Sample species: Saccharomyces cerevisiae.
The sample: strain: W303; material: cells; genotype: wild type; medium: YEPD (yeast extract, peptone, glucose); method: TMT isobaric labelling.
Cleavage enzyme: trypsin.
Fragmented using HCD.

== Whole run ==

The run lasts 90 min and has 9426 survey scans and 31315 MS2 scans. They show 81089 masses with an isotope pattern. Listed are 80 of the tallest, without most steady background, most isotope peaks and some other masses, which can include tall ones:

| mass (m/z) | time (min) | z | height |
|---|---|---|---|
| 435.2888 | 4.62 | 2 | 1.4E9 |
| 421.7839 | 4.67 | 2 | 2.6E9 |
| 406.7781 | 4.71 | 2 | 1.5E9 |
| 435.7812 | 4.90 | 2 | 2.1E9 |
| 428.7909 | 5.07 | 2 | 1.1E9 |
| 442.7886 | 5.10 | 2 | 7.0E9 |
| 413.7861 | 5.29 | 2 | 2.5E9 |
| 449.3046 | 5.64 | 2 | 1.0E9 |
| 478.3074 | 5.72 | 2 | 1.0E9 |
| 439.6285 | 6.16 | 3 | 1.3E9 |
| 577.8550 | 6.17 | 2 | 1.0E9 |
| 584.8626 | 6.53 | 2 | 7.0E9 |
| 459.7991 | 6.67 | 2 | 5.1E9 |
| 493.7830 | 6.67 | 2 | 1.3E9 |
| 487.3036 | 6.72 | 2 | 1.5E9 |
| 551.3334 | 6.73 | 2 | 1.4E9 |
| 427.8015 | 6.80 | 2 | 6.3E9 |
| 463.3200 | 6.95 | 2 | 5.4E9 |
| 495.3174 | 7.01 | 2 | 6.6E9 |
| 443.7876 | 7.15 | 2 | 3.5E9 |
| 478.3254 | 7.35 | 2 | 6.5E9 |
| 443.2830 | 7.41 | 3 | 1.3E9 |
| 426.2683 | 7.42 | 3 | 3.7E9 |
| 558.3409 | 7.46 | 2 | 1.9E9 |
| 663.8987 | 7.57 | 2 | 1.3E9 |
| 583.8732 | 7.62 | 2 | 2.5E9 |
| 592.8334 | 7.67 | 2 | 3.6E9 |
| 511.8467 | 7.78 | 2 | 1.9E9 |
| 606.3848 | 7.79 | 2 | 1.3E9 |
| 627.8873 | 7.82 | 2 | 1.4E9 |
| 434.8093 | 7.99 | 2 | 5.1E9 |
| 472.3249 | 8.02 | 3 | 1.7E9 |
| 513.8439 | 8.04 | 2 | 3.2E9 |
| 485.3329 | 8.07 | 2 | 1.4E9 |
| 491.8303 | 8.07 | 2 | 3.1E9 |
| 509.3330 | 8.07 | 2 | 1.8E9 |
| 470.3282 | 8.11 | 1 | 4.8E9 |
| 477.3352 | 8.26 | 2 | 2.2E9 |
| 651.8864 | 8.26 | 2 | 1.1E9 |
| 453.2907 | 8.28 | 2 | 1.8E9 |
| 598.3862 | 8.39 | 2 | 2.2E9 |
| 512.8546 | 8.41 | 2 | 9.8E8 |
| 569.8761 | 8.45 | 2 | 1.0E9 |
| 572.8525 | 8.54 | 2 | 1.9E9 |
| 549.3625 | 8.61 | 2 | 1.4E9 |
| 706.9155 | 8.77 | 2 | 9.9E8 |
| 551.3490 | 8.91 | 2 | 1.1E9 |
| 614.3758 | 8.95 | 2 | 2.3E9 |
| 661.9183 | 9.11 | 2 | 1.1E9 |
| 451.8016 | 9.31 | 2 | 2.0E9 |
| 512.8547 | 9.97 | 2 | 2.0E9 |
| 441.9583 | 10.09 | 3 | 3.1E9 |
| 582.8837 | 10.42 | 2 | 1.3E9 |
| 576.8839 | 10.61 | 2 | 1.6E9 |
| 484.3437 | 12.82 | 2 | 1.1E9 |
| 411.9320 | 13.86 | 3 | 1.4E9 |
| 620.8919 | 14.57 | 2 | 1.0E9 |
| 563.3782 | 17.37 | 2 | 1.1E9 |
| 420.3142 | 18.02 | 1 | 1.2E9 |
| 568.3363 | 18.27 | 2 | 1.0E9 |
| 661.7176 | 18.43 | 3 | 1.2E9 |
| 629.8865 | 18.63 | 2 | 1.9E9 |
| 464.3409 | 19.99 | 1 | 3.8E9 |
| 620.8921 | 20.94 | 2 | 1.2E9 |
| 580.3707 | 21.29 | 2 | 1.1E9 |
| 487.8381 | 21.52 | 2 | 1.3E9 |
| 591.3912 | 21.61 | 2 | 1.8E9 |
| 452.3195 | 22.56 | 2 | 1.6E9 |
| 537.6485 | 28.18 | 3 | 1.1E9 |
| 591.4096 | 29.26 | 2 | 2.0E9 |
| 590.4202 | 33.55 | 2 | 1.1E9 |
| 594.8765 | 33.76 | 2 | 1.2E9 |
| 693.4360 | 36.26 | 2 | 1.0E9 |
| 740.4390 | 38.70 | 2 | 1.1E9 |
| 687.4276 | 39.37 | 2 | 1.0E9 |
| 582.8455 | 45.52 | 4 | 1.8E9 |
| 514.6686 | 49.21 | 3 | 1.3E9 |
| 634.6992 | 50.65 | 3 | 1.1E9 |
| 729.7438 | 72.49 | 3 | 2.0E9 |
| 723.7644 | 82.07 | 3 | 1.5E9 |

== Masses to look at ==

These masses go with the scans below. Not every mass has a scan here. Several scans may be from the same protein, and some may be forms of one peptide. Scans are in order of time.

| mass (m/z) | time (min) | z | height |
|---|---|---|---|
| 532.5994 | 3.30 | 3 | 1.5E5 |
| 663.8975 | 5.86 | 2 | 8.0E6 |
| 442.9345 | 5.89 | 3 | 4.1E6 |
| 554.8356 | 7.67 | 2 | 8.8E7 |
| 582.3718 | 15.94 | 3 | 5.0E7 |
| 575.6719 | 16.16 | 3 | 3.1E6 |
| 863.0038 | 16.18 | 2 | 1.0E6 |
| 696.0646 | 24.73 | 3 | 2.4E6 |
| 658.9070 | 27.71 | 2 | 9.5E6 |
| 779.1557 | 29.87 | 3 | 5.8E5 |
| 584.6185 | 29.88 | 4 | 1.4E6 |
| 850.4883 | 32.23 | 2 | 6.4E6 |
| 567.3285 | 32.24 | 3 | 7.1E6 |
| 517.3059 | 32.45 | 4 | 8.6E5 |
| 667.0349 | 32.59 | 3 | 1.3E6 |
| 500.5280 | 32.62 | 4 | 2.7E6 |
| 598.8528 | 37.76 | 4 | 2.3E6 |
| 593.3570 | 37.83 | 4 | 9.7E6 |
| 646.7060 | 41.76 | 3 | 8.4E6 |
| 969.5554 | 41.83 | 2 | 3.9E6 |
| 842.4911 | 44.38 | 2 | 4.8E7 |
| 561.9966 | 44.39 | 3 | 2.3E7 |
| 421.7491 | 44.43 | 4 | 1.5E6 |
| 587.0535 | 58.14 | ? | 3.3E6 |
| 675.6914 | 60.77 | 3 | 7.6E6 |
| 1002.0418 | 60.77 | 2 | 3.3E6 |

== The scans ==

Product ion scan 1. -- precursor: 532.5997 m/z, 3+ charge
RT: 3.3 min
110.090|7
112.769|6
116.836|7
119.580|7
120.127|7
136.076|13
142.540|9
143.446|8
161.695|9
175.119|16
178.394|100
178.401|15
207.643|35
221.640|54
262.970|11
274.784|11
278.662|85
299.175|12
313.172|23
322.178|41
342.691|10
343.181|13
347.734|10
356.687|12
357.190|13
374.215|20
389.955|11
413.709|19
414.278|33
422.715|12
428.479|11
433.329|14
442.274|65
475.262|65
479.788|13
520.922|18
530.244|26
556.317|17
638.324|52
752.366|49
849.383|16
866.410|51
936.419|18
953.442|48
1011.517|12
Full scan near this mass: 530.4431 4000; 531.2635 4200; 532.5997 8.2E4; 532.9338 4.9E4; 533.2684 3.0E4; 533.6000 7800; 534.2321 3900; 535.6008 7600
Candidate: [TMTpro]-HNSSNNYTQAR
P(correct): 0.99
Other possibilities: n/a
Source protein: RNA polymerase II degradation factor 1 (DEF1, P35732)
Peak annotations:
110.090|7 "?"
112.769|6 "?"
116.836|7 "?"
119.580|7 "?"
120.127|7 "?"
136.076|13 "imm. Y"
142.540|9 "?"
143.446|8 "?"
161.695|9 "?"
175.119|16 "y1"
178.394|100 "?"
178.401|15 "?"
207.643|35 "?"
221.640|54 "b1^2+"
262.970|11 "?"
274.784|11 "?"
278.662|85 "b2^2+"
299.175|12 "?"
313.172|23 "b3-18^2+"
322.178|41 "b3^2+"
342.691|10 "?"
343.181|13 "?"
347.734|10 "?"
356.687|12 "b4-18^2+"
357.190|13 "y3-17"
374.215|20 "y3"
389.955|11 "?"
413.709|19 "b5-18^2+"
414.278|33 "a1"
422.715|12 "b5^2+"
428.479|11 "?"
433.329|14 "?"
442.274|65 "b1"
475.262|65 "y4"
479.788|13 "?"
520.922|18 "?"
530.244|26 "?"
556.317|17 "b2"
638.324|52 "y5"
752.366|49 "y6"
849.383|16 "y7-17"
866.410|51 "y7"
936.419|18 "y8-17"
953.442|48 "y8"
1011.517|12 "?"

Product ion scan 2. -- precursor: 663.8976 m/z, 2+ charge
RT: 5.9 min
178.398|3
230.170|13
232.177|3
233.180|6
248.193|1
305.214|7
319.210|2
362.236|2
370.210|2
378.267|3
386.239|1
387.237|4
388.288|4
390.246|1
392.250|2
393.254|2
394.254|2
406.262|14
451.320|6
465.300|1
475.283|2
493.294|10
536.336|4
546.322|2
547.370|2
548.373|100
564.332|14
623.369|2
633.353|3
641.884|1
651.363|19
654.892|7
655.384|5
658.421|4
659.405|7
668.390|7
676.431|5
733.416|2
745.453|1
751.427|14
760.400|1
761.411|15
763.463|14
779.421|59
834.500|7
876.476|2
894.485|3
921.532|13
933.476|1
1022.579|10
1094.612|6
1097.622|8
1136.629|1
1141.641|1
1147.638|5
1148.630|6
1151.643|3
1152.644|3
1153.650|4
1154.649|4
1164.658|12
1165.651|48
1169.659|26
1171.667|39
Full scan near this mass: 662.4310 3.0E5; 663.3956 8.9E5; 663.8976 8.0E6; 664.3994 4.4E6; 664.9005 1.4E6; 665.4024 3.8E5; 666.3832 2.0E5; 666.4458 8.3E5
Candidate: [TMTpro]-TSASQPK[TMTpro]
P(correct): 0.99
Other possibilities: n/a
Source protein: RNA polymerase II degradation factor 1 (DEF1, P35732)
Peak annotations:
178.398|3 "?"
230.170|13 "?"
232.177|3 "?"
233.180|6 "?"
248.193|1 "?"
305.214|7 "whole tag"
319.210|2 "?"
362.236|2 "?"
370.210|2 "?"
378.267|3 "a1"
386.239|1 "?"
387.237|4 "?"
388.288|4 "?"
390.246|1 "?"
392.250|2 "?"
393.254|2 "?"
394.254|2 "?"
406.262|14 "b1"
451.320|6 "y1"
465.300|1 "a2"
475.283|2 "b2-18"
493.294|10 "b2"
536.336|4 "a3"
546.322|2 "b3-18"
547.370|2 "?"
548.373|100 "y2"
564.332|14 "b3"
623.369|2 "a4"
633.353|3 "b4-18"
641.884|1 "?"
651.363|19 "b4"
654.892|7 "precursor-18^2+"
655.384|5 "precursor-17^2+"
658.421|4 "y3-18"
659.405|7 "y3-17"
668.390|7 "?"
676.431|5 "y3"
733.416|2 "?"
745.453|1 "y4-18"
751.427|14 "a5"
760.400|1 "?"
761.411|15 "b5-18"
763.463|14 "y4"
779.421|59 "b5"
834.500|7 "y5"
876.476|2 "b6"
894.485|3 "?"
921.532|13 "y6"
933.476|1 "?"
1022.579|10 "?"
1094.612|6 "?"
1097.622|8 "?"
1136.629|1 "?"
1141.641|1 "?"
1147.638|5 "?"
1148.630|6 "?"
1151.643|3 "?"
1152.644|3 "?"
1153.650|4 "?"
1154.649|4 "?"
1164.658|12 "?"
1165.651|48 "?"
1169.659|26 "?"
1171.667|39 "?"

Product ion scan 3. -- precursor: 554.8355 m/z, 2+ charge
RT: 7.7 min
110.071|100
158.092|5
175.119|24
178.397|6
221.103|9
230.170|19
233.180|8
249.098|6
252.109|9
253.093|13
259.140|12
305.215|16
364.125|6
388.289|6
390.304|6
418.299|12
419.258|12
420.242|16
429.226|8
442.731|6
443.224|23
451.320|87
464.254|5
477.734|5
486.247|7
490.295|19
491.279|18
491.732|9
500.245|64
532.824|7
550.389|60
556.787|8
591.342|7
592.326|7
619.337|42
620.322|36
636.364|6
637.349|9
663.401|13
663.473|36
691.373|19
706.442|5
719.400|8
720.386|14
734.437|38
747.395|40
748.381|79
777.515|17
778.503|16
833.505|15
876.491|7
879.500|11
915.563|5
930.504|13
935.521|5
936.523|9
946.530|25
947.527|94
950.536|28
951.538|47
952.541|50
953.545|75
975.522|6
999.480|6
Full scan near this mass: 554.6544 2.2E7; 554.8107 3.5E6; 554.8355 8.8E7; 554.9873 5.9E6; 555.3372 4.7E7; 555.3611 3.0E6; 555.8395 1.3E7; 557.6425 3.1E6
Candidate: [TMTpro]-ITSGAVTR
P(correct): 0.90
Other possibilities: n/a
Source protein: RNA polymerase II degradation factor 1 (DEF1, P35732)
Peak annotations:
110.071|100 "?"
158.092|5 "y1-17"
175.119|24 "y1"
178.397|6 "?"
221.103|9 "?"
230.170|19 "?"
233.180|8 "?"
249.098|6 "?"
252.109|9 "?"
253.093|13 "?"
259.140|12 "y2-17"
305.215|16 "whole tag"
364.125|6 "?"
388.289|6 "?"
390.304|6 "a1"
418.299|12 "b1"
419.258|12 "?"
420.242|16 "?"
429.226|8 "?"
442.731|6 "?"
443.224|23 "?"
451.320|87 "?"
464.254|5 "?"
477.734|5 "?"
486.247|7 "?"
490.295|19 "?"
491.279|18 "?"
491.732|9 "?"
500.245|64 "?"
532.824|7 "?"
550.389|60 "?"
556.787|8 "?"
591.342|7 "?"
592.326|7 "?"
619.337|42 "?"
620.322|36 "?"
636.364|6 "?"
637.349|9 "?"
663.401|13 "b4"
663.473|36 "?"
691.373|19 "y7"
706.442|5 "a5"
719.400|8 "?"
720.386|14 "?"
734.437|38 "b5"
747.395|40 "?"
748.381|79 "?"
777.515|17 "?"
778.503|16 "?"
833.505|15 "b6"
876.491|7 "?"
879.500|11 "?"
915.563|5 "?"
930.504|13 "?"
935.521|5 "?"
936.523|9 "?"
946.530|25 "?"
947.527|94 "?"
950.536|28 "?"
951.538|47 "?"
952.541|50 "?"
953.545|75 "?"
975.522|6 "?"
999.480|6 "?"
Probable second peptide in the scan: [TMTpro]-NAEQHNLVK[TMTpro], 3+, precursor 554.33. Ions: 451.320 y1, 490.295 b2, 550.389 y2, 619.337 b3, 663.473 y3, 747.395 b4, 777.515 y4

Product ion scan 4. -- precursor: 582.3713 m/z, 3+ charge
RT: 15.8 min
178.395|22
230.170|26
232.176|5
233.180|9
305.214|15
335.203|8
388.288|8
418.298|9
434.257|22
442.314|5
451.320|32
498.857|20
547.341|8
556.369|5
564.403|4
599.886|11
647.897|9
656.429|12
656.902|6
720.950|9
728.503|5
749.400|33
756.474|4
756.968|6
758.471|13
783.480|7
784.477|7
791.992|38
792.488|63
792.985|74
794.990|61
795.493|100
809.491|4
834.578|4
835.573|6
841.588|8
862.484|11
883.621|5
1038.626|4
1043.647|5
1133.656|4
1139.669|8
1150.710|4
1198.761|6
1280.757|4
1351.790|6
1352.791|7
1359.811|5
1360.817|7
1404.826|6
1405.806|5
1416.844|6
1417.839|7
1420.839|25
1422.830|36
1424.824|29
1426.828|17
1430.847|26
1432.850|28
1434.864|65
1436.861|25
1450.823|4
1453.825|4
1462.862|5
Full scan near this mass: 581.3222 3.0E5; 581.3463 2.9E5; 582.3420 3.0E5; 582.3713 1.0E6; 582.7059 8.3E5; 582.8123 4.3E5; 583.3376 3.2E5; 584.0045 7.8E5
Candidate: [TMTpro]-EISDIK[TMTpro]K[TMTpro]
P(correct): 0.99
Other possibilities: n/a
Source protein: RNA polymerase II degradation factor 1 (DEF1, P35732)
Peak annotations:
178.395|22 "?"
230.170|26 "?"
232.176|5 "?"
233.180|9 "?"
305.214|15 "whole tag"
335.203|8 "?"
388.288|8 "?"
418.298|9 "?"
434.257|22 "b1"
442.314|5 "y2^2+"
451.320|32 "y1"
498.857|20 "y3^2+"
547.341|8 "b2"
556.369|5 "y4^2+"
564.403|4 "?"
599.886|11 "y5^2+"
647.897|9 "b6^2+"
656.429|12 "y6^2+"
656.902|6 "?"
720.950|9 "?"
728.503|5 "?"
749.400|33 "b4"
756.474|4 "?"
756.968|6 "?"
758.471|13 "?"
783.480|7 "?"
784.477|7 "?"
791.992|38 "?"
792.488|63 "?"
792.985|74 "?"
794.990|61 "?"
795.493|100 "?"
809.491|4 "?"
834.578|4 "?"
835.573|6 "?"
841.588|8 "?"
862.484|11 "b5"
883.621|5 "y2"
1038.626|4 "?"
1043.647|5 "?"
1133.656|4 "?"
1139.669|8 "?"
1150.710|4 "?"
1198.761|6 "y5"
1280.757|4 "?"
1351.790|6 "?"
1352.791|7 "?"
1359.811|5 "?"
1360.817|7 "?"
1404.826|6 "?"
1405.806|5 "?"
1416.844|6 "?"
1417.839|7 "?"
1420.839|25 "?"
1422.830|36 "?"
1424.824|29 "?"
1426.828|17 "?"
1430.847|26 "?"
1432.850|28 "?"
1434.864|65 "?"
1436.861|25 "?"
1450.823|4 "?"
1453.825|4 "?"
1462.862|5 "?"

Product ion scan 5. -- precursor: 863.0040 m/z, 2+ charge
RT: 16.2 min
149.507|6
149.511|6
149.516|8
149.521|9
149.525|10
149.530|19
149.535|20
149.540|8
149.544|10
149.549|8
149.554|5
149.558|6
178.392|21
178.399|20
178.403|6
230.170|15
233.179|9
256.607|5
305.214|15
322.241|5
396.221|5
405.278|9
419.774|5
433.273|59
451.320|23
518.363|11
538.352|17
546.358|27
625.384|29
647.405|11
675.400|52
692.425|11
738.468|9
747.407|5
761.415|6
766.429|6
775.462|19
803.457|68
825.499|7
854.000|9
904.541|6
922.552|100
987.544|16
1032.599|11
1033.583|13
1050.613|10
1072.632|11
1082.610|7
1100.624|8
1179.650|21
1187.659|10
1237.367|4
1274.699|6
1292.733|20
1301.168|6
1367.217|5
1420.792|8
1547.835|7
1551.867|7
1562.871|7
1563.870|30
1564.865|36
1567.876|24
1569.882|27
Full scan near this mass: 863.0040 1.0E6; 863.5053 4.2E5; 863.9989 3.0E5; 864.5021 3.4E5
Candidate: [TMTpro]-QIEQPSLSSK[TMTpro]
P(correct): 0.99
Other possibilities: n/a
Source protein: RNA polymerase II degradation factor 1 (DEF1, P35732)
Peak annotations:
149.507|6 "?"
149.511|6 "?"
149.516|8 "?"
149.521|9 "?"
149.525|10 "?"
149.530|19 "?"
149.535|20 "?"
149.540|8 "?"
149.544|10 "?"
149.549|8 "?"
149.554|5 "?"
149.558|6 "?"
178.392|21 "?"
178.399|20 "?"
178.403|6 "?"
230.170|15 "?"
233.179|9 "?"
256.607|5 "?"
305.214|15 "whole tag"
322.241|5 "?"
396.221|5 "?"
405.278|9 "a1"
419.774|5 "?"
433.273|59 "b1"
451.320|23 "y1"
518.363|11 "a2"
538.352|17 "y2"
546.358|27 "b2"
625.384|29 "y3"
647.405|11 "a3"
675.400|52 "b3"
692.425|11 "?"
738.468|9 "y4"
747.407|5 "?"
761.415|6 "?"
766.429|6 "?"
775.462|19 "a4"
803.457|68 "b4"
825.499|7 "y5"
854.000|9 "precursor-18^2+"
904.541|6 "y6-18"
922.552|100 "y6"
987.544|16 "b6"
1032.599|11 "y7-18"
1033.583|13 "y7-17"
1050.613|10 "y7"
1072.632|11 "a7"
1082.610|7 "b7-18"
1100.624|8 "b7"
1179.650|21 "y8"
1187.659|10 "b8"
1237.367|4 "?"
1274.699|6 "b9"
1292.733|20 "y9"
1301.168|6 "?"
1367.217|5 "?"
1420.792|8 "?"
1547.835|7 "?"
1551.867|7 "?"
1562.871|7 "?"
1563.870|30 "?"
1564.865|36 "?"
1567.876|24 "?"
1569.882|27 "?"

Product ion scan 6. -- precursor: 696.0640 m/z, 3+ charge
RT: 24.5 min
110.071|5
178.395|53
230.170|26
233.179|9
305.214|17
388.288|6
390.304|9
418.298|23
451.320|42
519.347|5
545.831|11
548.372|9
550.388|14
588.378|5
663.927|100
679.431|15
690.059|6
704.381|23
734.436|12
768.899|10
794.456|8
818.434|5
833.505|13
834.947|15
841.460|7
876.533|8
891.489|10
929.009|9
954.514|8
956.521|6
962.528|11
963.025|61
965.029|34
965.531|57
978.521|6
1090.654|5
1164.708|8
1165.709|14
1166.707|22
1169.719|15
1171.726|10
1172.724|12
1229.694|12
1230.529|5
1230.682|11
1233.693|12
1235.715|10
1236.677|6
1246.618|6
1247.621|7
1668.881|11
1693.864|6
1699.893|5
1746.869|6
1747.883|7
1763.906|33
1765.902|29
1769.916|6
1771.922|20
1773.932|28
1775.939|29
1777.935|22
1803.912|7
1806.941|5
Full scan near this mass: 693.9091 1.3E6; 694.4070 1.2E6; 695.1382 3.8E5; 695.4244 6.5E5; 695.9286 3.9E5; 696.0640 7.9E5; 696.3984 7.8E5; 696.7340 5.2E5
Compared with scan 3, this peptide measures about 977.51 Da heavier. Shared peaks include scan 3's b1, b5 and b6. Shifted by that mass: that scan's y7 to 1668.881 (y12 here).
Candidate: [TMTpro]-ITSGAVTRW[Oxidation]DEVK[TMTpro]
P(correct): 0.90
Other possibilities: n/a
Source protein: RNA polymerase II degradation factor 1 (DEF1, P35732)
Peak annotations:
110.071|5 "?"
178.395|53 "?"
230.170|26 "?"
233.179|9 "?"
305.214|17 "whole tag"
388.288|6 "?"
390.304|9 "a1"
418.298|23 "b1"
451.320|42 "y1"
519.347|5 "b2"
545.831|11 "b8^2+"
548.372|9 "?"
550.388|14 "y2"
588.378|5 "?"
663.927|100 "?"
679.431|15 "y3"
690.059|6 "precursor-18^3+"
704.381|23 "b10^2+"
734.436|12 "b5"
768.899|10 "b11^2+"
794.456|8 "y4"
818.434|5 "b12^2+"
833.505|13 "b6"
834.947|15 "y12^2+"
841.460|7 "?"
876.533|8 "?"
891.489|10 "?"
929.009|9 "?"
954.514|8 "?"
956.521|6 "?"
962.528|11 "?"
963.025|61 "?"
965.029|34 "?"
965.531|57 "?"
978.521|6 "y5-18"
1090.654|5 "b8"
1164.708|8 "?"
1165.709|14 "?"
1166.707|22 "?"
1169.719|15 "?"
1171.726|10 "?"
1172.724|12 "?"
1229.694|12 "?"
1230.529|5 "?"
1230.682|11 "?"
1233.693|12 "?"
1235.715|10 "?"
1236.677|6 "?"
1246.618|6 "?"
1247.621|7 "?"
1668.881|11 "y12"
1693.864|6 "?"
1699.893|5 "?"
1746.869|6 "?"
1747.883|7 "?"
1763.906|33 "?"
1765.902|29 "?"
1769.916|6 "?"
1771.922|20 "?"
1773.932|28 "?"
1775.939|29 "?"
1777.935|22 "?"
1803.912|7 "?"
1806.941|5 "?"

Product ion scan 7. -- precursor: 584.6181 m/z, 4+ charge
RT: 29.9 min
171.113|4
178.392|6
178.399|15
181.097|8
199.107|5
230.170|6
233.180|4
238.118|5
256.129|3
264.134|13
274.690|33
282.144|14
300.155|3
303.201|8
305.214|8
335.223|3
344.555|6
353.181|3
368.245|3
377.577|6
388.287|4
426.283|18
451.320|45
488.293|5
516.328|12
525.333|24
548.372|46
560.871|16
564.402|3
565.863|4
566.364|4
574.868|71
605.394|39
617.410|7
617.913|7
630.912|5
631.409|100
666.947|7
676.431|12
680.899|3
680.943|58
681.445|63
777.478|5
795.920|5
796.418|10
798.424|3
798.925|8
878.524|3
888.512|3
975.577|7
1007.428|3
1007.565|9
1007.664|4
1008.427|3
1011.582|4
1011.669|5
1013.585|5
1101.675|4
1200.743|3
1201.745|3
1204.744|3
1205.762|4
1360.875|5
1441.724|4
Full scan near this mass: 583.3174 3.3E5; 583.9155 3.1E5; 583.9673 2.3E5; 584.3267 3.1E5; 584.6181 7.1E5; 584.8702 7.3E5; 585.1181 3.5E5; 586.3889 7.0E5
Candidate: [TMTpro]-NK[TMTpro]PTVLVPTTAGPK[TMTpro]
P(correct): 0.99
Other possibilities: n/a
Source protein: Saccharopine dehydrogenase [NAD(+), L-lysine-forming] (LYS1, P38998)
Peak annotations:
171.113|4 "internal-PT-28"
178.392|6 "?"
178.399|15 "?"
181.097|8 "internal-PT-18"
199.107|5 "internal-PT"
230.170|6 "?"
233.180|4 "?"
238.118|5 "?"
256.129|3 "?"
264.134|13 "?"
274.690|33 "y2^2+"
282.144|14 "internal-PTT-18"
300.155|3 "internal-PTT"
303.201|8 "y3^2+"
305.214|8 "whole tag"
335.223|3 "?"
344.555|6 "?"
353.181|3 "?"
368.245|3 "?"
377.577|6 "?"
388.287|4 "?"
426.283|18 "b2^2+"
451.320|45 "y1"
488.293|5 "y7^2+"
516.328|12 "b4-18^2+"
525.333|24 "b4^2+"
548.372|46 "y2"
560.871|16 "?"
564.402|3 "?"
565.863|4 "b5-18^2+"
566.364|4 "b5-18^2+ M+1"
574.868|71 "b5^2+"
605.394|39 "y3"
617.410|7 "?"
617.913|7 "?"
630.912|5 "?"
631.409|100 "b6^2+"
666.947|7 "?"
676.431|12 "y4"
680.899|3 "?"
680.943|58 "b7^2+"
681.445|63 "b7^2+ M+1"
777.478|5 "y5"
795.920|5 "?"
796.418|10 "?"
798.424|3 "?"
798.925|8 "?"
878.524|3 "y6"
888.512|3 "?"
975.577|7 "y7"
1007.428|3 "?"
1007.565|9 "?"
1007.664|4 "?"
1008.427|3 "?"
1011.582|4 "?"
1011.669|5 "?"
1013.585|5 "?"
1101.675|4 "?"
1200.743|3 "?"
1201.745|3 "?"
1204.744|3 "?"
1205.762|4 "?"
1360.875|5 "b7"
1441.724|4 "?"

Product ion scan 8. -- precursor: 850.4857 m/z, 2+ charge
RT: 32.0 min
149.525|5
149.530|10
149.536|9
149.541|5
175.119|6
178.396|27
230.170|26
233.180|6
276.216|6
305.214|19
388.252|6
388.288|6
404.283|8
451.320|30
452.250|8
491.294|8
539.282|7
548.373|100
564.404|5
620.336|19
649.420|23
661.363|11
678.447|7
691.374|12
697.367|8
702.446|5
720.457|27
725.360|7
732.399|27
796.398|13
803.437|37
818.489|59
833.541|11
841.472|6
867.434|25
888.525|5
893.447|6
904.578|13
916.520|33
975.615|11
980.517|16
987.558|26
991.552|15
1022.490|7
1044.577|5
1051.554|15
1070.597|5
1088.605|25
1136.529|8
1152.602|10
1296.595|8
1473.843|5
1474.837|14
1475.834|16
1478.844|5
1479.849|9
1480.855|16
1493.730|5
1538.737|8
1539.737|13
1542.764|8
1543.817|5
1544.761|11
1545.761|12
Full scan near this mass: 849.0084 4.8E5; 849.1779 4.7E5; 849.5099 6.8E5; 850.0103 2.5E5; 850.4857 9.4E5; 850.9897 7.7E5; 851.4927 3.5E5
Candidate: [TMTpro]-M[Oxidation]SWAAIATPK[TMTpro]
P(correct): 0.99
Other possibilities: n/a
Source protein: RNA polymerase II degradation factor 1 (DEF1, P35732)
Peak annotations:
149.525|5 "?"
149.530|10 "?"
149.536|9 "?"
149.541|5 "?"
175.119|6 "?"
178.396|27 "?"
230.170|26 "?"
233.180|6 "?"
276.216|6 "?"
305.214|19 "whole tag"
388.252|6 "?"
388.288|6 "?"
404.283|8 "?"
451.320|30 "y1"
452.250|8 "b1"
491.294|8 "?"
539.282|7 "b2"
548.373|100 "y2"
564.404|5 "?"
620.336|19 "?"
649.420|23 "y3"
661.363|11 "b3-64"
678.447|7 "?"
691.374|12 "?"
697.367|8 "a3"
702.446|5 "y4-18"
720.457|27 "y4"
725.360|7 "b3"
732.399|27 "b4-64"
796.398|13 "b4"
803.437|37 "b5-64"
818.489|59 "precursor-64^2+"
833.541|11 "y5"
841.472|6 "?"
867.434|25 "b5"
888.525|5 "?"
893.447|6 "?"
904.578|13 "y6"
916.520|33 "b6-64"
975.615|11 "y7"
980.517|16 "b6"
987.558|26 "b7-64"
991.552|15 "?"
1022.490|7 "?"
1044.577|5 "?"
1051.554|15 "b7"
1070.597|5 "?"
1088.605|25 "b8-64"
1136.529|8 "?"
1152.602|10 "b8"
1296.595|8 "?"
1473.843|5 "?"
1474.837|14 "?"
1475.834|16 "?"
1478.844|5 "?"
1479.849|9 "?"
1480.855|16 "?"
1493.730|5 "?"
1538.737|8 "?"
1539.737|13 "?"
1542.764|8 "?"
1543.817|5 "?"
1544.761|11 "?"
1545.761|12 "?"

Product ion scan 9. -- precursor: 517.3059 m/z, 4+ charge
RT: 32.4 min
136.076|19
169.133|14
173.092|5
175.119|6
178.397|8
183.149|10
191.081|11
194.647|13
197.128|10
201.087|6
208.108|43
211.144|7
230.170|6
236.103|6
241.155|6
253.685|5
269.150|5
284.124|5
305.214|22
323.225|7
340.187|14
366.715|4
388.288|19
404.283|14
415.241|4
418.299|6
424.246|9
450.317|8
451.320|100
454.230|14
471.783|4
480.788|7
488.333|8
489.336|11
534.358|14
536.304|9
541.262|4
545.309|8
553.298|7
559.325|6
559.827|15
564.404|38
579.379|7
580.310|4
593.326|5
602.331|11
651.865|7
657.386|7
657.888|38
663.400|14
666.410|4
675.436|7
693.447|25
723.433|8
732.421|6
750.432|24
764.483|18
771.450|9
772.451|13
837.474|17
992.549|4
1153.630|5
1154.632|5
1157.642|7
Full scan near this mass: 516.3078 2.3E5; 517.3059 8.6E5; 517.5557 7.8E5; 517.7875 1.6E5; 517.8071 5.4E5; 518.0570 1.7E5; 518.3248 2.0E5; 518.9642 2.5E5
Candidate: K[TMTpro]TESPLENVAELK[TMTpro]
P(correct): 0.75
Other possibilities: [TMTpro]-KTESPLENVAELK[TMTpro], 0.20
Source protein: RNA polymerase II degradation factor 1 (DEF1, P35732)
Peak annotations under the best match:
136.076|19 "?"
169.133|14 "?"
173.092|5 "internal-AE-28"
175.119|6 "?"
178.397|8 "?"
183.149|10 "internal-PL-28"
191.081|11 "?"
194.647|13 "?"
197.128|10 "?"
201.087|6 "internal-AE"
208.108|43 "?"
211.144|7 "internal-PL"
230.170|6 "?"
236.103|6 "?"
241.155|6 "?"
253.685|5 "?"
269.150|5 "?"
284.124|5 "?"
305.214|22 "whole tag"
323.225|7 "?"
340.187|14 "internal-PLE"
366.715|4 "b4-18^2+"
388.288|19 "?"
404.283|14 "?"
415.241|4 "b5-18^2+"
418.299|6 "?"
424.246|9 "b5^2+"
450.317|8 "?"
451.320|100 "y1"
454.230|14 "internal-PLEN"
471.783|4 "b6-18^2+"
480.788|7 "b6^2+"
488.333|8 "?"
489.336|11 "?"
534.358|14 "b2"
536.304|9 "b7-18^2+"
541.262|4 "?"
545.309|8 "b7^2+"
553.298|7 "internal-PLENV"
559.325|6 "?"
559.827|15 "?"
564.404|38 "y2"
579.379|7 "?"
580.310|4 "?"
593.326|5 "b8-18^2+"
602.331|11 "b8^2+"
651.865|7 "b9^2+"
657.386|7 "?"
657.888|38 "?"
663.400|14 "b3"
666.410|4 "?"
675.436|7 "y3-18"
693.447|25 "y3"
723.433|8 "?"
732.421|6 "b4-18"
750.432|24 "b4"
764.483|18 "y4"
771.450|9 "?"
772.451|13 "?"
837.474|17 "?"
992.549|4 "?"
1153.630|5 "?"
1154.632|5 "?"
1157.642|7 "?"

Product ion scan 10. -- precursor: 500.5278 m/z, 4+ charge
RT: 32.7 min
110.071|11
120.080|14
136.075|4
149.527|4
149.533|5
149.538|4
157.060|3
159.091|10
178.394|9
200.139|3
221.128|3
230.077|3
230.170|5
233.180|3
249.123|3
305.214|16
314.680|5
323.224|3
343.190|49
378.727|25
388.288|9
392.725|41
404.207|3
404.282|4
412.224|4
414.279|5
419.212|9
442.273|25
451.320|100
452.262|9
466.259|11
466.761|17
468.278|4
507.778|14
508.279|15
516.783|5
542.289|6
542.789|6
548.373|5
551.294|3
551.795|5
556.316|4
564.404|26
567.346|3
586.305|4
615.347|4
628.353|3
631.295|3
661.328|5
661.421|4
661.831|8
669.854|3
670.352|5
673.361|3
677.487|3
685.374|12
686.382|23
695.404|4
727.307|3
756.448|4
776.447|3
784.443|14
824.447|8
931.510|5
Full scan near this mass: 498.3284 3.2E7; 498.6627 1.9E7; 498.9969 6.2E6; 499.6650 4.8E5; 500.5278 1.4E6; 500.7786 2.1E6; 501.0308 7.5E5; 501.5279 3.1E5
Candidate: [TMTpro]-HWGVFTSSDNLK[TMTpro]
P(correct): 0.99
Other possibilities: n/a
Source protein: Glucan 1,3-beta-glucosidase (BGL2, P15703)
Peak annotations:
110.071|11 "imm. H"
120.080|14 "imm. F"
136.075|4 "?"
149.527|4 "?"
149.533|5 "?"
149.538|4 "?"
157.060|3 "?"
159.091|10 "imm. W"
178.394|9 "?"
200.139|3 "?"
221.128|3 "internal-FT-28"
230.077|3 "internal-DN"
230.170|5 "?"
233.180|3 "?"
249.123|3 "internal-FT"
305.214|16 "whole tag"
314.680|5 "b2^2+"
323.224|3 "?"
343.190|49 "b3^2+"
378.727|25 "?"
388.288|9 "?"
392.725|41 "b4^2+"
404.207|3 "?"
404.282|4 "?"
412.224|4 "?"
414.279|5 "a1"
419.212|9 "?"
442.273|25 "b1"
451.320|100 "y1"
452.262|9 "?"
466.259|11 "b5^2+"
466.761|17 "?"
468.278|4 "?"
507.778|14 "b6-18^2+"
508.279|15 "b6-18^2+ M+1"
516.783|5 "b6^2+"
542.289|6 "?"
542.789|6 "?"
548.373|5 "?"
551.294|3 "b7-18^2+"
551.795|5 "?"
556.316|4 "?"
564.404|26 "y2"
567.346|3 "?"
586.305|4 "?"
615.347|4 "?"
628.353|3 "b2"
631.295|3 "?"
661.328|5 "b9^2+"
661.421|4 "y3-17"
661.831|8 "b9^2+ M+1"
669.854|3 "?"
670.352|5 "?"
673.361|3 "?"
677.487|3 "?"
685.374|12 "b3"
686.382|23 "y10^2+"
695.404|4 "?"
727.307|3 "?"
756.448|4 "a4"
776.447|3 "y4-17"
784.443|14 "b4"
824.447|8 "?"
931.510|5 "b5"

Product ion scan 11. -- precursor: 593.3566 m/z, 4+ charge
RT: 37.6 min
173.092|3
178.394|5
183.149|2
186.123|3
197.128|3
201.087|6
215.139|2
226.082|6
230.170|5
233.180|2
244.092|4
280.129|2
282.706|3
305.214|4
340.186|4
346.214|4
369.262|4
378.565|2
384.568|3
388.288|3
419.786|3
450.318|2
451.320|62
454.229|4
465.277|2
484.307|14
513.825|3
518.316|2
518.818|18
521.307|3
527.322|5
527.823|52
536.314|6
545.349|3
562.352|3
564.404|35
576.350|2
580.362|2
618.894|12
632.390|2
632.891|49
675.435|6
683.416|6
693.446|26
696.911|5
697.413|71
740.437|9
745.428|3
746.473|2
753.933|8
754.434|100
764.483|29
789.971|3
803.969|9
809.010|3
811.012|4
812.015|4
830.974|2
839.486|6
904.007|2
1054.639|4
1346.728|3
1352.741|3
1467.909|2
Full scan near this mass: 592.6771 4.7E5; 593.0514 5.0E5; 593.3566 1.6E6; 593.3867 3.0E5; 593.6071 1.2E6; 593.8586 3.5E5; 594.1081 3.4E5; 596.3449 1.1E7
Candidate: [TMTpro]-K[TMTpro]TESPLENVAELK[TMTpro]
P(correct): 0.99
Other possibilities: n/a
Source protein: RNA polymerase II degradation factor 1 (DEF1, P35732)
Peak annotations:
173.092|3 "internal-AE-28"
178.394|5 "?"
183.149|2 "?"
186.123|3 "?"
197.128|3 "?"
201.087|6 "internal-AE"
215.139|2 "?"
226.082|6 "internal-EN-18"
230.170|5 "?"
233.180|2 "?"
244.092|4 "internal-EN"
280.129|2 "?"
282.706|3 "y2^2+"
305.214|4 "whole tag"
340.186|4 "internal-PLE"
346.214|4 "?"
369.262|4 "b1^2+"
378.565|2 "?"
384.568|3 "?"
388.288|3 "?"
419.786|3 "b2^2+"
450.318|2 "?"
451.320|62 "y1"
454.229|4 "internal-PLEN"
465.277|2 "?"
484.307|14 "b3^2+"
513.825|3 "?"
518.316|2 "?"
518.818|18 "b4-18^2+"
521.307|3 "?"
527.322|5 "?"
527.823|52 "b4^2+"
536.314|6 "?"
545.349|3 "?"
562.352|3 "?"
564.404|35 "y2"
576.350|2 "b5^2+"
580.362|2 "?"
618.894|12 "?"
632.390|2 "?"
632.891|49 "b6^2+"
675.435|6 "y3-18"
683.416|6 "?"
693.446|26 "y3"
696.911|5 "?"
697.413|71 "b7^2+"
740.437|9 "?"
745.428|3 "b8-18^2+"
746.473|2 "y4-18"
753.933|8 "?"
754.434|100 "b8^2+"
764.483|29 "y4"
789.971|3 "?"
803.969|9 "b9^2+"
809.010|3 "?"
811.012|4 "?"
812.015|4 "?"
830.974|2 "b10-17^2+"
839.486|6 "b10^2+"
904.007|2 "b11^2+"
1054.639|4 "b4"
1346.728|3 "?"
1352.741|3 "?"
1467.909|2 "?"

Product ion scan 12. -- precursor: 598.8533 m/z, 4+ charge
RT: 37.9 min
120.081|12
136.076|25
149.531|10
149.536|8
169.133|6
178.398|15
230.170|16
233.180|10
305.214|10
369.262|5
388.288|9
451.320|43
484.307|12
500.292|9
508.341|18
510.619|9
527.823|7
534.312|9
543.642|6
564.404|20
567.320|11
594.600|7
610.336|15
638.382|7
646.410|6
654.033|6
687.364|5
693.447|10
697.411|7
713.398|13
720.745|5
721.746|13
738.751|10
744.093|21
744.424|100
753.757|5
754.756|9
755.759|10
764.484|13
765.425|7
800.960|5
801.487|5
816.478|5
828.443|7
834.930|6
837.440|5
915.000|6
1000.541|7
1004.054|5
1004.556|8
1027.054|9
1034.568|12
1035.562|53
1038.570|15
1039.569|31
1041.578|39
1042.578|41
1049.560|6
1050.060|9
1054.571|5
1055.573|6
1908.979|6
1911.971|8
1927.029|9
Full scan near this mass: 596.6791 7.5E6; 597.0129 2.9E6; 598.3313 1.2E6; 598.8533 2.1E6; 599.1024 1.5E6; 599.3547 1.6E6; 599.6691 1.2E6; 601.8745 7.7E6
Candidate: unassigned

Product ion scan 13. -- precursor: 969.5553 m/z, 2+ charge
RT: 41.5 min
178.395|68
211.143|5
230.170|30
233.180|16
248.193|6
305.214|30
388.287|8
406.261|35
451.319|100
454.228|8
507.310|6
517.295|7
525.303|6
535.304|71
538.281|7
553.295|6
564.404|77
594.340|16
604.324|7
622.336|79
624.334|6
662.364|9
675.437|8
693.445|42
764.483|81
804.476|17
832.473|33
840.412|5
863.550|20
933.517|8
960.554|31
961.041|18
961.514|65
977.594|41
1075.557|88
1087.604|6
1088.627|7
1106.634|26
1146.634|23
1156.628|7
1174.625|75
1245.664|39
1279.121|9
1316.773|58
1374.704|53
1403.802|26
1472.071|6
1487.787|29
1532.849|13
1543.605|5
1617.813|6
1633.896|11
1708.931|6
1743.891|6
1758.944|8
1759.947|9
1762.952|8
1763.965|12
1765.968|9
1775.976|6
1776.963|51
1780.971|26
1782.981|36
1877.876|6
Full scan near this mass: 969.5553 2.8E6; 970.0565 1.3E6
Compared with scan 11, the neutral mass is about 432.30 Da lighter. Shared peaks include that scan's y1, y2, y3 and y4. Moved by the same mass: that scan's b4 to 622.336 (b3 here).
Candidate: [TMTpro]-TESPLENVAELK[TMTpro]
P(correct): 0.99
Other possibilities: n/a
Source protein: RNA polymerase II degradation factor 1 (DEF1, P35732)
Peak annotations:
178.395|68 "?"
211.143|5 "internal-PL"
230.170|30 "?"
233.180|16 "?"
248.193|6 "?"
305.214|30 "whole tag"
388.287|8 "?"
406.261|35 "b1"
451.319|100 "y1"
454.228|8 "internal-PLEN"
507.310|6 "a2"
517.295|7 "b2-18"
525.303|6 "?"
535.304|71 "b2"
538.281|7 "?"
553.295|6 "internal-PLENV"
564.404|77 "y2"
594.340|16 "a3"
604.324|7 "b3-18"
622.336|79 "b3"
624.334|6 "internal-PLENVA"
662.364|9 "?"
675.437|8 "y3-18"
693.445|42 "y3"
764.483|81 "y4"
804.476|17 "a5"
832.473|33 "b5"
840.412|5 "?"
863.550|20 "y5"
933.517|8 "a6"
960.554|31 "precursor-18^2+"
961.041|18 "precursor-17^2+"
961.514|65 "b6"
977.594|41 "y6"
1075.557|88 "b7"
1087.604|6 "?"
1088.627|7 "y7-18"
1106.634|26 "y7"
1146.634|23 "a8"
1156.628|7 "?"
1174.625|75 "b8"
1245.664|39 "b9"
1279.121|9 "?"
1316.773|58 "y9"
1374.704|53 "b10"
1403.802|26 "y10"
1472.071|6 "?"
1487.787|29 "b11"
1532.849|13 "y11"
1543.605|5 "?"
1617.813|6 "?"
1633.896|11 "?"
1708.931|6 "?"
1743.891|6 "?"
1758.944|8 "?"
1759.947|9 "?"
1762.952|8 "?"
1763.965|12 "?"
1765.968|9 "?"
1775.976|6 "?"
1776.963|51 "?"
1780.971|26 "?"
1782.981|36 "?"
1877.876|6 "?"

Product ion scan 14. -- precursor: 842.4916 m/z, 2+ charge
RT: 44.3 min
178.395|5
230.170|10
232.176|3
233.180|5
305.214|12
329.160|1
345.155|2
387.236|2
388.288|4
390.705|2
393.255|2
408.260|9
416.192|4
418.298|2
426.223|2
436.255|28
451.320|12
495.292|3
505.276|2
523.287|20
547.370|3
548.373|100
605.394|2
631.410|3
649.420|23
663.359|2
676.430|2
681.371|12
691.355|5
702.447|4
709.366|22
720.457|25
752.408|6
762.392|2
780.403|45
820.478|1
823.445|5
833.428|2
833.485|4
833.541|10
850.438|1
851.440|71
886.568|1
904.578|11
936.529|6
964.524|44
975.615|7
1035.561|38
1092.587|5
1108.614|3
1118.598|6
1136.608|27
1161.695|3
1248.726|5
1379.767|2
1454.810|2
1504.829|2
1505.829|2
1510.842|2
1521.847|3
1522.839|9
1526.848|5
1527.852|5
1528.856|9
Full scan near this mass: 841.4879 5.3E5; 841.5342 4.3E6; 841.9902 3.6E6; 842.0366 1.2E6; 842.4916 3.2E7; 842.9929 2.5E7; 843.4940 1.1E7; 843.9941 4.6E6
Relative to scan 8, this peptide measures about 15.99 Da lighter. The peaks in common include scan 8's y1, y2, y3, y4, y5, y6 and y7. Moved by the same mass: that scan's b1 to 436.255, b2 to 523.287, b3 to 709.366, b4 to 780.403, b5 to 851.440.
Candidate: [TMTpro]-MSWAAIATPK[TMTpro]
P(correct): 0.99
Other possibilities: n/a
Source protein: RNA polymerase II degradation factor 1 (DEF1, P35732)
Peak annotations:
178.395|5 "?"
230.170|10 "?"
232.176|3 "?"
233.180|5 "?"
305.214|12 "whole tag"
329.160|1 "internal-WAA"
345.155|2 "internal-SWA"
387.236|2 "?"
388.288|4 "?"
390.705|2 "?"
393.255|2 "?"
408.260|9 "a1"
416.192|4 "internal-SWAA"
418.298|2 "?"
426.223|2 "?"
436.255|28 "b1"
451.320|12 "y1"
495.292|3 "a2"
505.276|2 "b2-18"
523.287|20 "b2"
547.370|3 "?"
548.373|100 "y2"
605.394|2 "?"
631.410|3 "y3-18"
649.420|23 "y3"
663.359|2 "?"
676.430|2 "?"
681.371|12 "a3"
691.355|5 "b3-18"
702.447|4 "y4-18"
709.366|22 "b3"
720.457|25 "y4"
752.408|6 "a4"
762.392|2 "b4-18"
780.403|45 "b4"
820.478|1 "?"
823.445|5 "a5"
833.428|2 "b5-18"
833.485|4 "precursor-18^2+"
833.541|10 "y5"
850.438|1 "?"
851.440|71 "b5"
886.568|1 "y6-18"
904.578|11 "y6"
936.529|6 "a6"
964.524|44 "b6"
975.615|7 "y7"
1035.561|38 "b7"
1092.587|5 "?"
1108.614|3 "a8"
1118.598|6 "b8-18"
1136.608|27 "b8"
1161.695|3 "y8"
1248.726|5 "y9"
1379.767|2 "?"
1454.810|2 "?"
1504.829|2 "?"
1505.829|2 "?"
1510.842|2 "?"
1521.847|3 "?"
1522.839|9 "?"
1526.848|5 "?"
1527.852|5 "?"
1528.856|9 "?"

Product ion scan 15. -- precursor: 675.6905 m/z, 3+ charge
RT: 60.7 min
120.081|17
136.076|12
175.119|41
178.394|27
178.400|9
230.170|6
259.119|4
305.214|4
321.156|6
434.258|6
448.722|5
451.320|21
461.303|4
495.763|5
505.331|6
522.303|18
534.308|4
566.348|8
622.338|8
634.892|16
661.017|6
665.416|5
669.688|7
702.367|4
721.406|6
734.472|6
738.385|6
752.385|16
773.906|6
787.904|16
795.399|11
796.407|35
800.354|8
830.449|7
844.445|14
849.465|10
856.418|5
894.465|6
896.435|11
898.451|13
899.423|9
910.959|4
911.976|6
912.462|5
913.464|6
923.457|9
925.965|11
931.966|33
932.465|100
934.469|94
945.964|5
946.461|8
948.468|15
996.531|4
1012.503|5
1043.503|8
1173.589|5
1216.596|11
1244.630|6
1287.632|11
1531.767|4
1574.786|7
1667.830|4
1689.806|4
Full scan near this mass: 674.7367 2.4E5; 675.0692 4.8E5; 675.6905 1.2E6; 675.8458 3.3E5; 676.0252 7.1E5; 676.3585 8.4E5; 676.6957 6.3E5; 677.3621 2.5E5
Candidate: unknown

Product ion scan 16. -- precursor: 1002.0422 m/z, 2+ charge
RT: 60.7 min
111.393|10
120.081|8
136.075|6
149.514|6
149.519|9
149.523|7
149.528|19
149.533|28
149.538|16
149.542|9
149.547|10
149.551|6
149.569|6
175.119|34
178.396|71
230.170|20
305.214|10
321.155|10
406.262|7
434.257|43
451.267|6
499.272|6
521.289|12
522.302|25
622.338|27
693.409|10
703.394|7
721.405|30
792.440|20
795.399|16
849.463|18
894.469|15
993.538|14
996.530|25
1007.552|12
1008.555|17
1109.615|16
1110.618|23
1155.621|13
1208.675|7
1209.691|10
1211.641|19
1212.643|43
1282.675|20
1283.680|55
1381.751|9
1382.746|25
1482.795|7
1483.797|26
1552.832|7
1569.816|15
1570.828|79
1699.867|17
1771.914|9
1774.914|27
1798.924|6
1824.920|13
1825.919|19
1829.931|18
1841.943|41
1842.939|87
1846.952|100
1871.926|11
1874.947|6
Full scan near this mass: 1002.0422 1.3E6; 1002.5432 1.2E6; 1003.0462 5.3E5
Candidate: [TMTpro]-ESTVAGFLVGSEALYR
P(correct): 0.99
Other possibilities: n/a
Source protein: Glucan 1,3-beta-glucosidase (BGL2, P15703)
Peak annotations:
111.393|10 "?"
120.081|8 "imm. F"
136.075|6 "imm. Y"
149.514|6 "?"
149.519|9 "?"
149.523|7 "?"
149.528|19 "?"
149.533|28 "?"
149.538|16 "?"
149.542|9 "?"
149.547|10 "?"
149.551|6 "?"
149.569|6 "?"
175.119|34 "y1"
178.396|71 "?"
230.170|20 "?"
305.214|10 "whole tag"
321.155|10 "y2-17"
406.262|7 "a1"
434.257|43 "b1"
451.267|6 "y3"
499.272|6 "?"
521.289|12 "b2"
522.302|25 "y4"
622.338|27 "b3"
693.409|10 "a4"
703.394|7 "b4-18"
721.405|30 "b4"
792.440|20 "b5"
795.399|16 "y7"
849.463|18 "b6"
894.469|15 "y8"
993.538|14 "precursor-17^2+"
996.530|25 "b7"
1007.552|12 "y9"
1008.555|17 "?"
1109.615|16 "b8"
1110.618|23 "?"
1155.621|13 "?"
1208.675|7 "b9"
1209.691|10 "?"
1211.641|19 "y11"
1212.643|43 "?"
1282.675|20 "y12"
1283.680|55 "?"
1381.751|9 "y13"
1382.746|25 "?"
1482.795|7 "y14"
1483.797|26 "?"
1552.832|7 "b13"
1569.816|15 "y15"
1570.828|79 "?"
1699.867|17 "?"
1771.914|9 "?"
1774.914|27 "?"
1798.924|6 "?"
1824.920|13 "?"
1825.919|19 "?"
1829.931|18 "?"
1841.943|41 "?"
1842.939|87 "?"
1846.952|100 "?"
1871.926|11 "?"
1874.947|6 "?"

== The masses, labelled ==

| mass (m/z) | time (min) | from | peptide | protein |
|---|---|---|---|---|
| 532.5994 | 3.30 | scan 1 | [TMTpro]-HNSSNNYTQAR | DEF1 |
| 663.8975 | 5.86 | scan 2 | [TMTpro]-TSASQPK[TMTpro] | DEF1 |
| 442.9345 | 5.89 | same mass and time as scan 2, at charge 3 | [TMTpro]-TSASQPK[TMTpro] | DEF1 |
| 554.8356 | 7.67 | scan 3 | [TMTpro]-ITSGAVTR | DEF1 |
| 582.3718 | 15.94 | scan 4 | [TMTpro]-EISDIK[TMTpro]K[TMTpro] | DEF1 |
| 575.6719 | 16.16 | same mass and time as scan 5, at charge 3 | [TMTpro]-QIEQPSLSSK[TMTpro] | DEF1 |
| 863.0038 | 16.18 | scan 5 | [TMTpro]-QIEQPSLSSK[TMTpro] | DEF1 |
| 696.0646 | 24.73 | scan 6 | [TMTpro]-ITSGAVTRW[Oxidation]DEVK[TMTpro] | DEF1 |
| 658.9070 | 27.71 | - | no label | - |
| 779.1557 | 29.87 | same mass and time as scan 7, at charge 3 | [TMTpro]-NK[TMTpro]PTVLVPTTAGPK[TMTpro] | LYS1 |
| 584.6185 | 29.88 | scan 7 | [TMTpro]-NK[TMTpro]PTVLVPTTAGPK[TMTpro] | LYS1 |
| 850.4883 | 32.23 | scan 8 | [TMTpro]-M[Oxidation]SWAAIATPK[TMTpro] | DEF1 |
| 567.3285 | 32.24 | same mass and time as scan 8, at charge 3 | [TMTpro]-M[Oxidation]SWAAIATPK[TMTpro] | DEF1 |
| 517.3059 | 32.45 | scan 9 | K[TMTpro]TESPLENVAELK[TMTpro] (site uncertain) | DEF1 |
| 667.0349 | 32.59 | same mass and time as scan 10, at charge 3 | [TMTpro]-HWGVFTSSDNLK[TMTpro] | BGL2 |
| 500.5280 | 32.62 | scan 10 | [TMTpro]-HWGVFTSSDNLK[TMTpro] | BGL2 |
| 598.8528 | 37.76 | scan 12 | no label | - |
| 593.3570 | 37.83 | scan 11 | [TMTpro]-K[TMTpro]TESPLENVAELK[TMTpro] | DEF1 |
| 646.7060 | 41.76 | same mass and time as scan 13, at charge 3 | [TMTpro]-TESPLENVAELK[TMTpro] | DEF1 |
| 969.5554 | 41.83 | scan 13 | [TMTpro]-TESPLENVAELK[TMTpro] | DEF1 |
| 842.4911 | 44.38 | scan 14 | [TMTpro]-MSWAAIATPK[TMTpro] | DEF1 |
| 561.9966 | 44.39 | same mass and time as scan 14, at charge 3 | [TMTpro]-MSWAAIATPK[TMTpro] | DEF1 |
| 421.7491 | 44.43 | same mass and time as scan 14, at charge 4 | [TMTpro]-MSWAAIATPK[TMTpro] | DEF1 |
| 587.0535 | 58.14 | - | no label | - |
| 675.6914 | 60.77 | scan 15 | no label | - |
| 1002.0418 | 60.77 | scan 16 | [TMTpro]-ESTVAGFLVGSEALYR | BGL2 |

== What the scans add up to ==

- Scans 1, 2, 3, 4, 5, 6, 8, 9, 11, 13 and 14: 9 peptides of RNA polymerase II degradation factor 1 (DEF1, P35732). These scans cover residues 58-70, 116-126, 219-228, 234-240, 242-251, 257-269 and 271-277 of its 738 residues.
- Scans 10 and 16: 2 peptides of Glucan 1,3-beta-glucosidase (BGL2, P15703). These scans cover residues 113-128 and 294-305 of its 313 residues.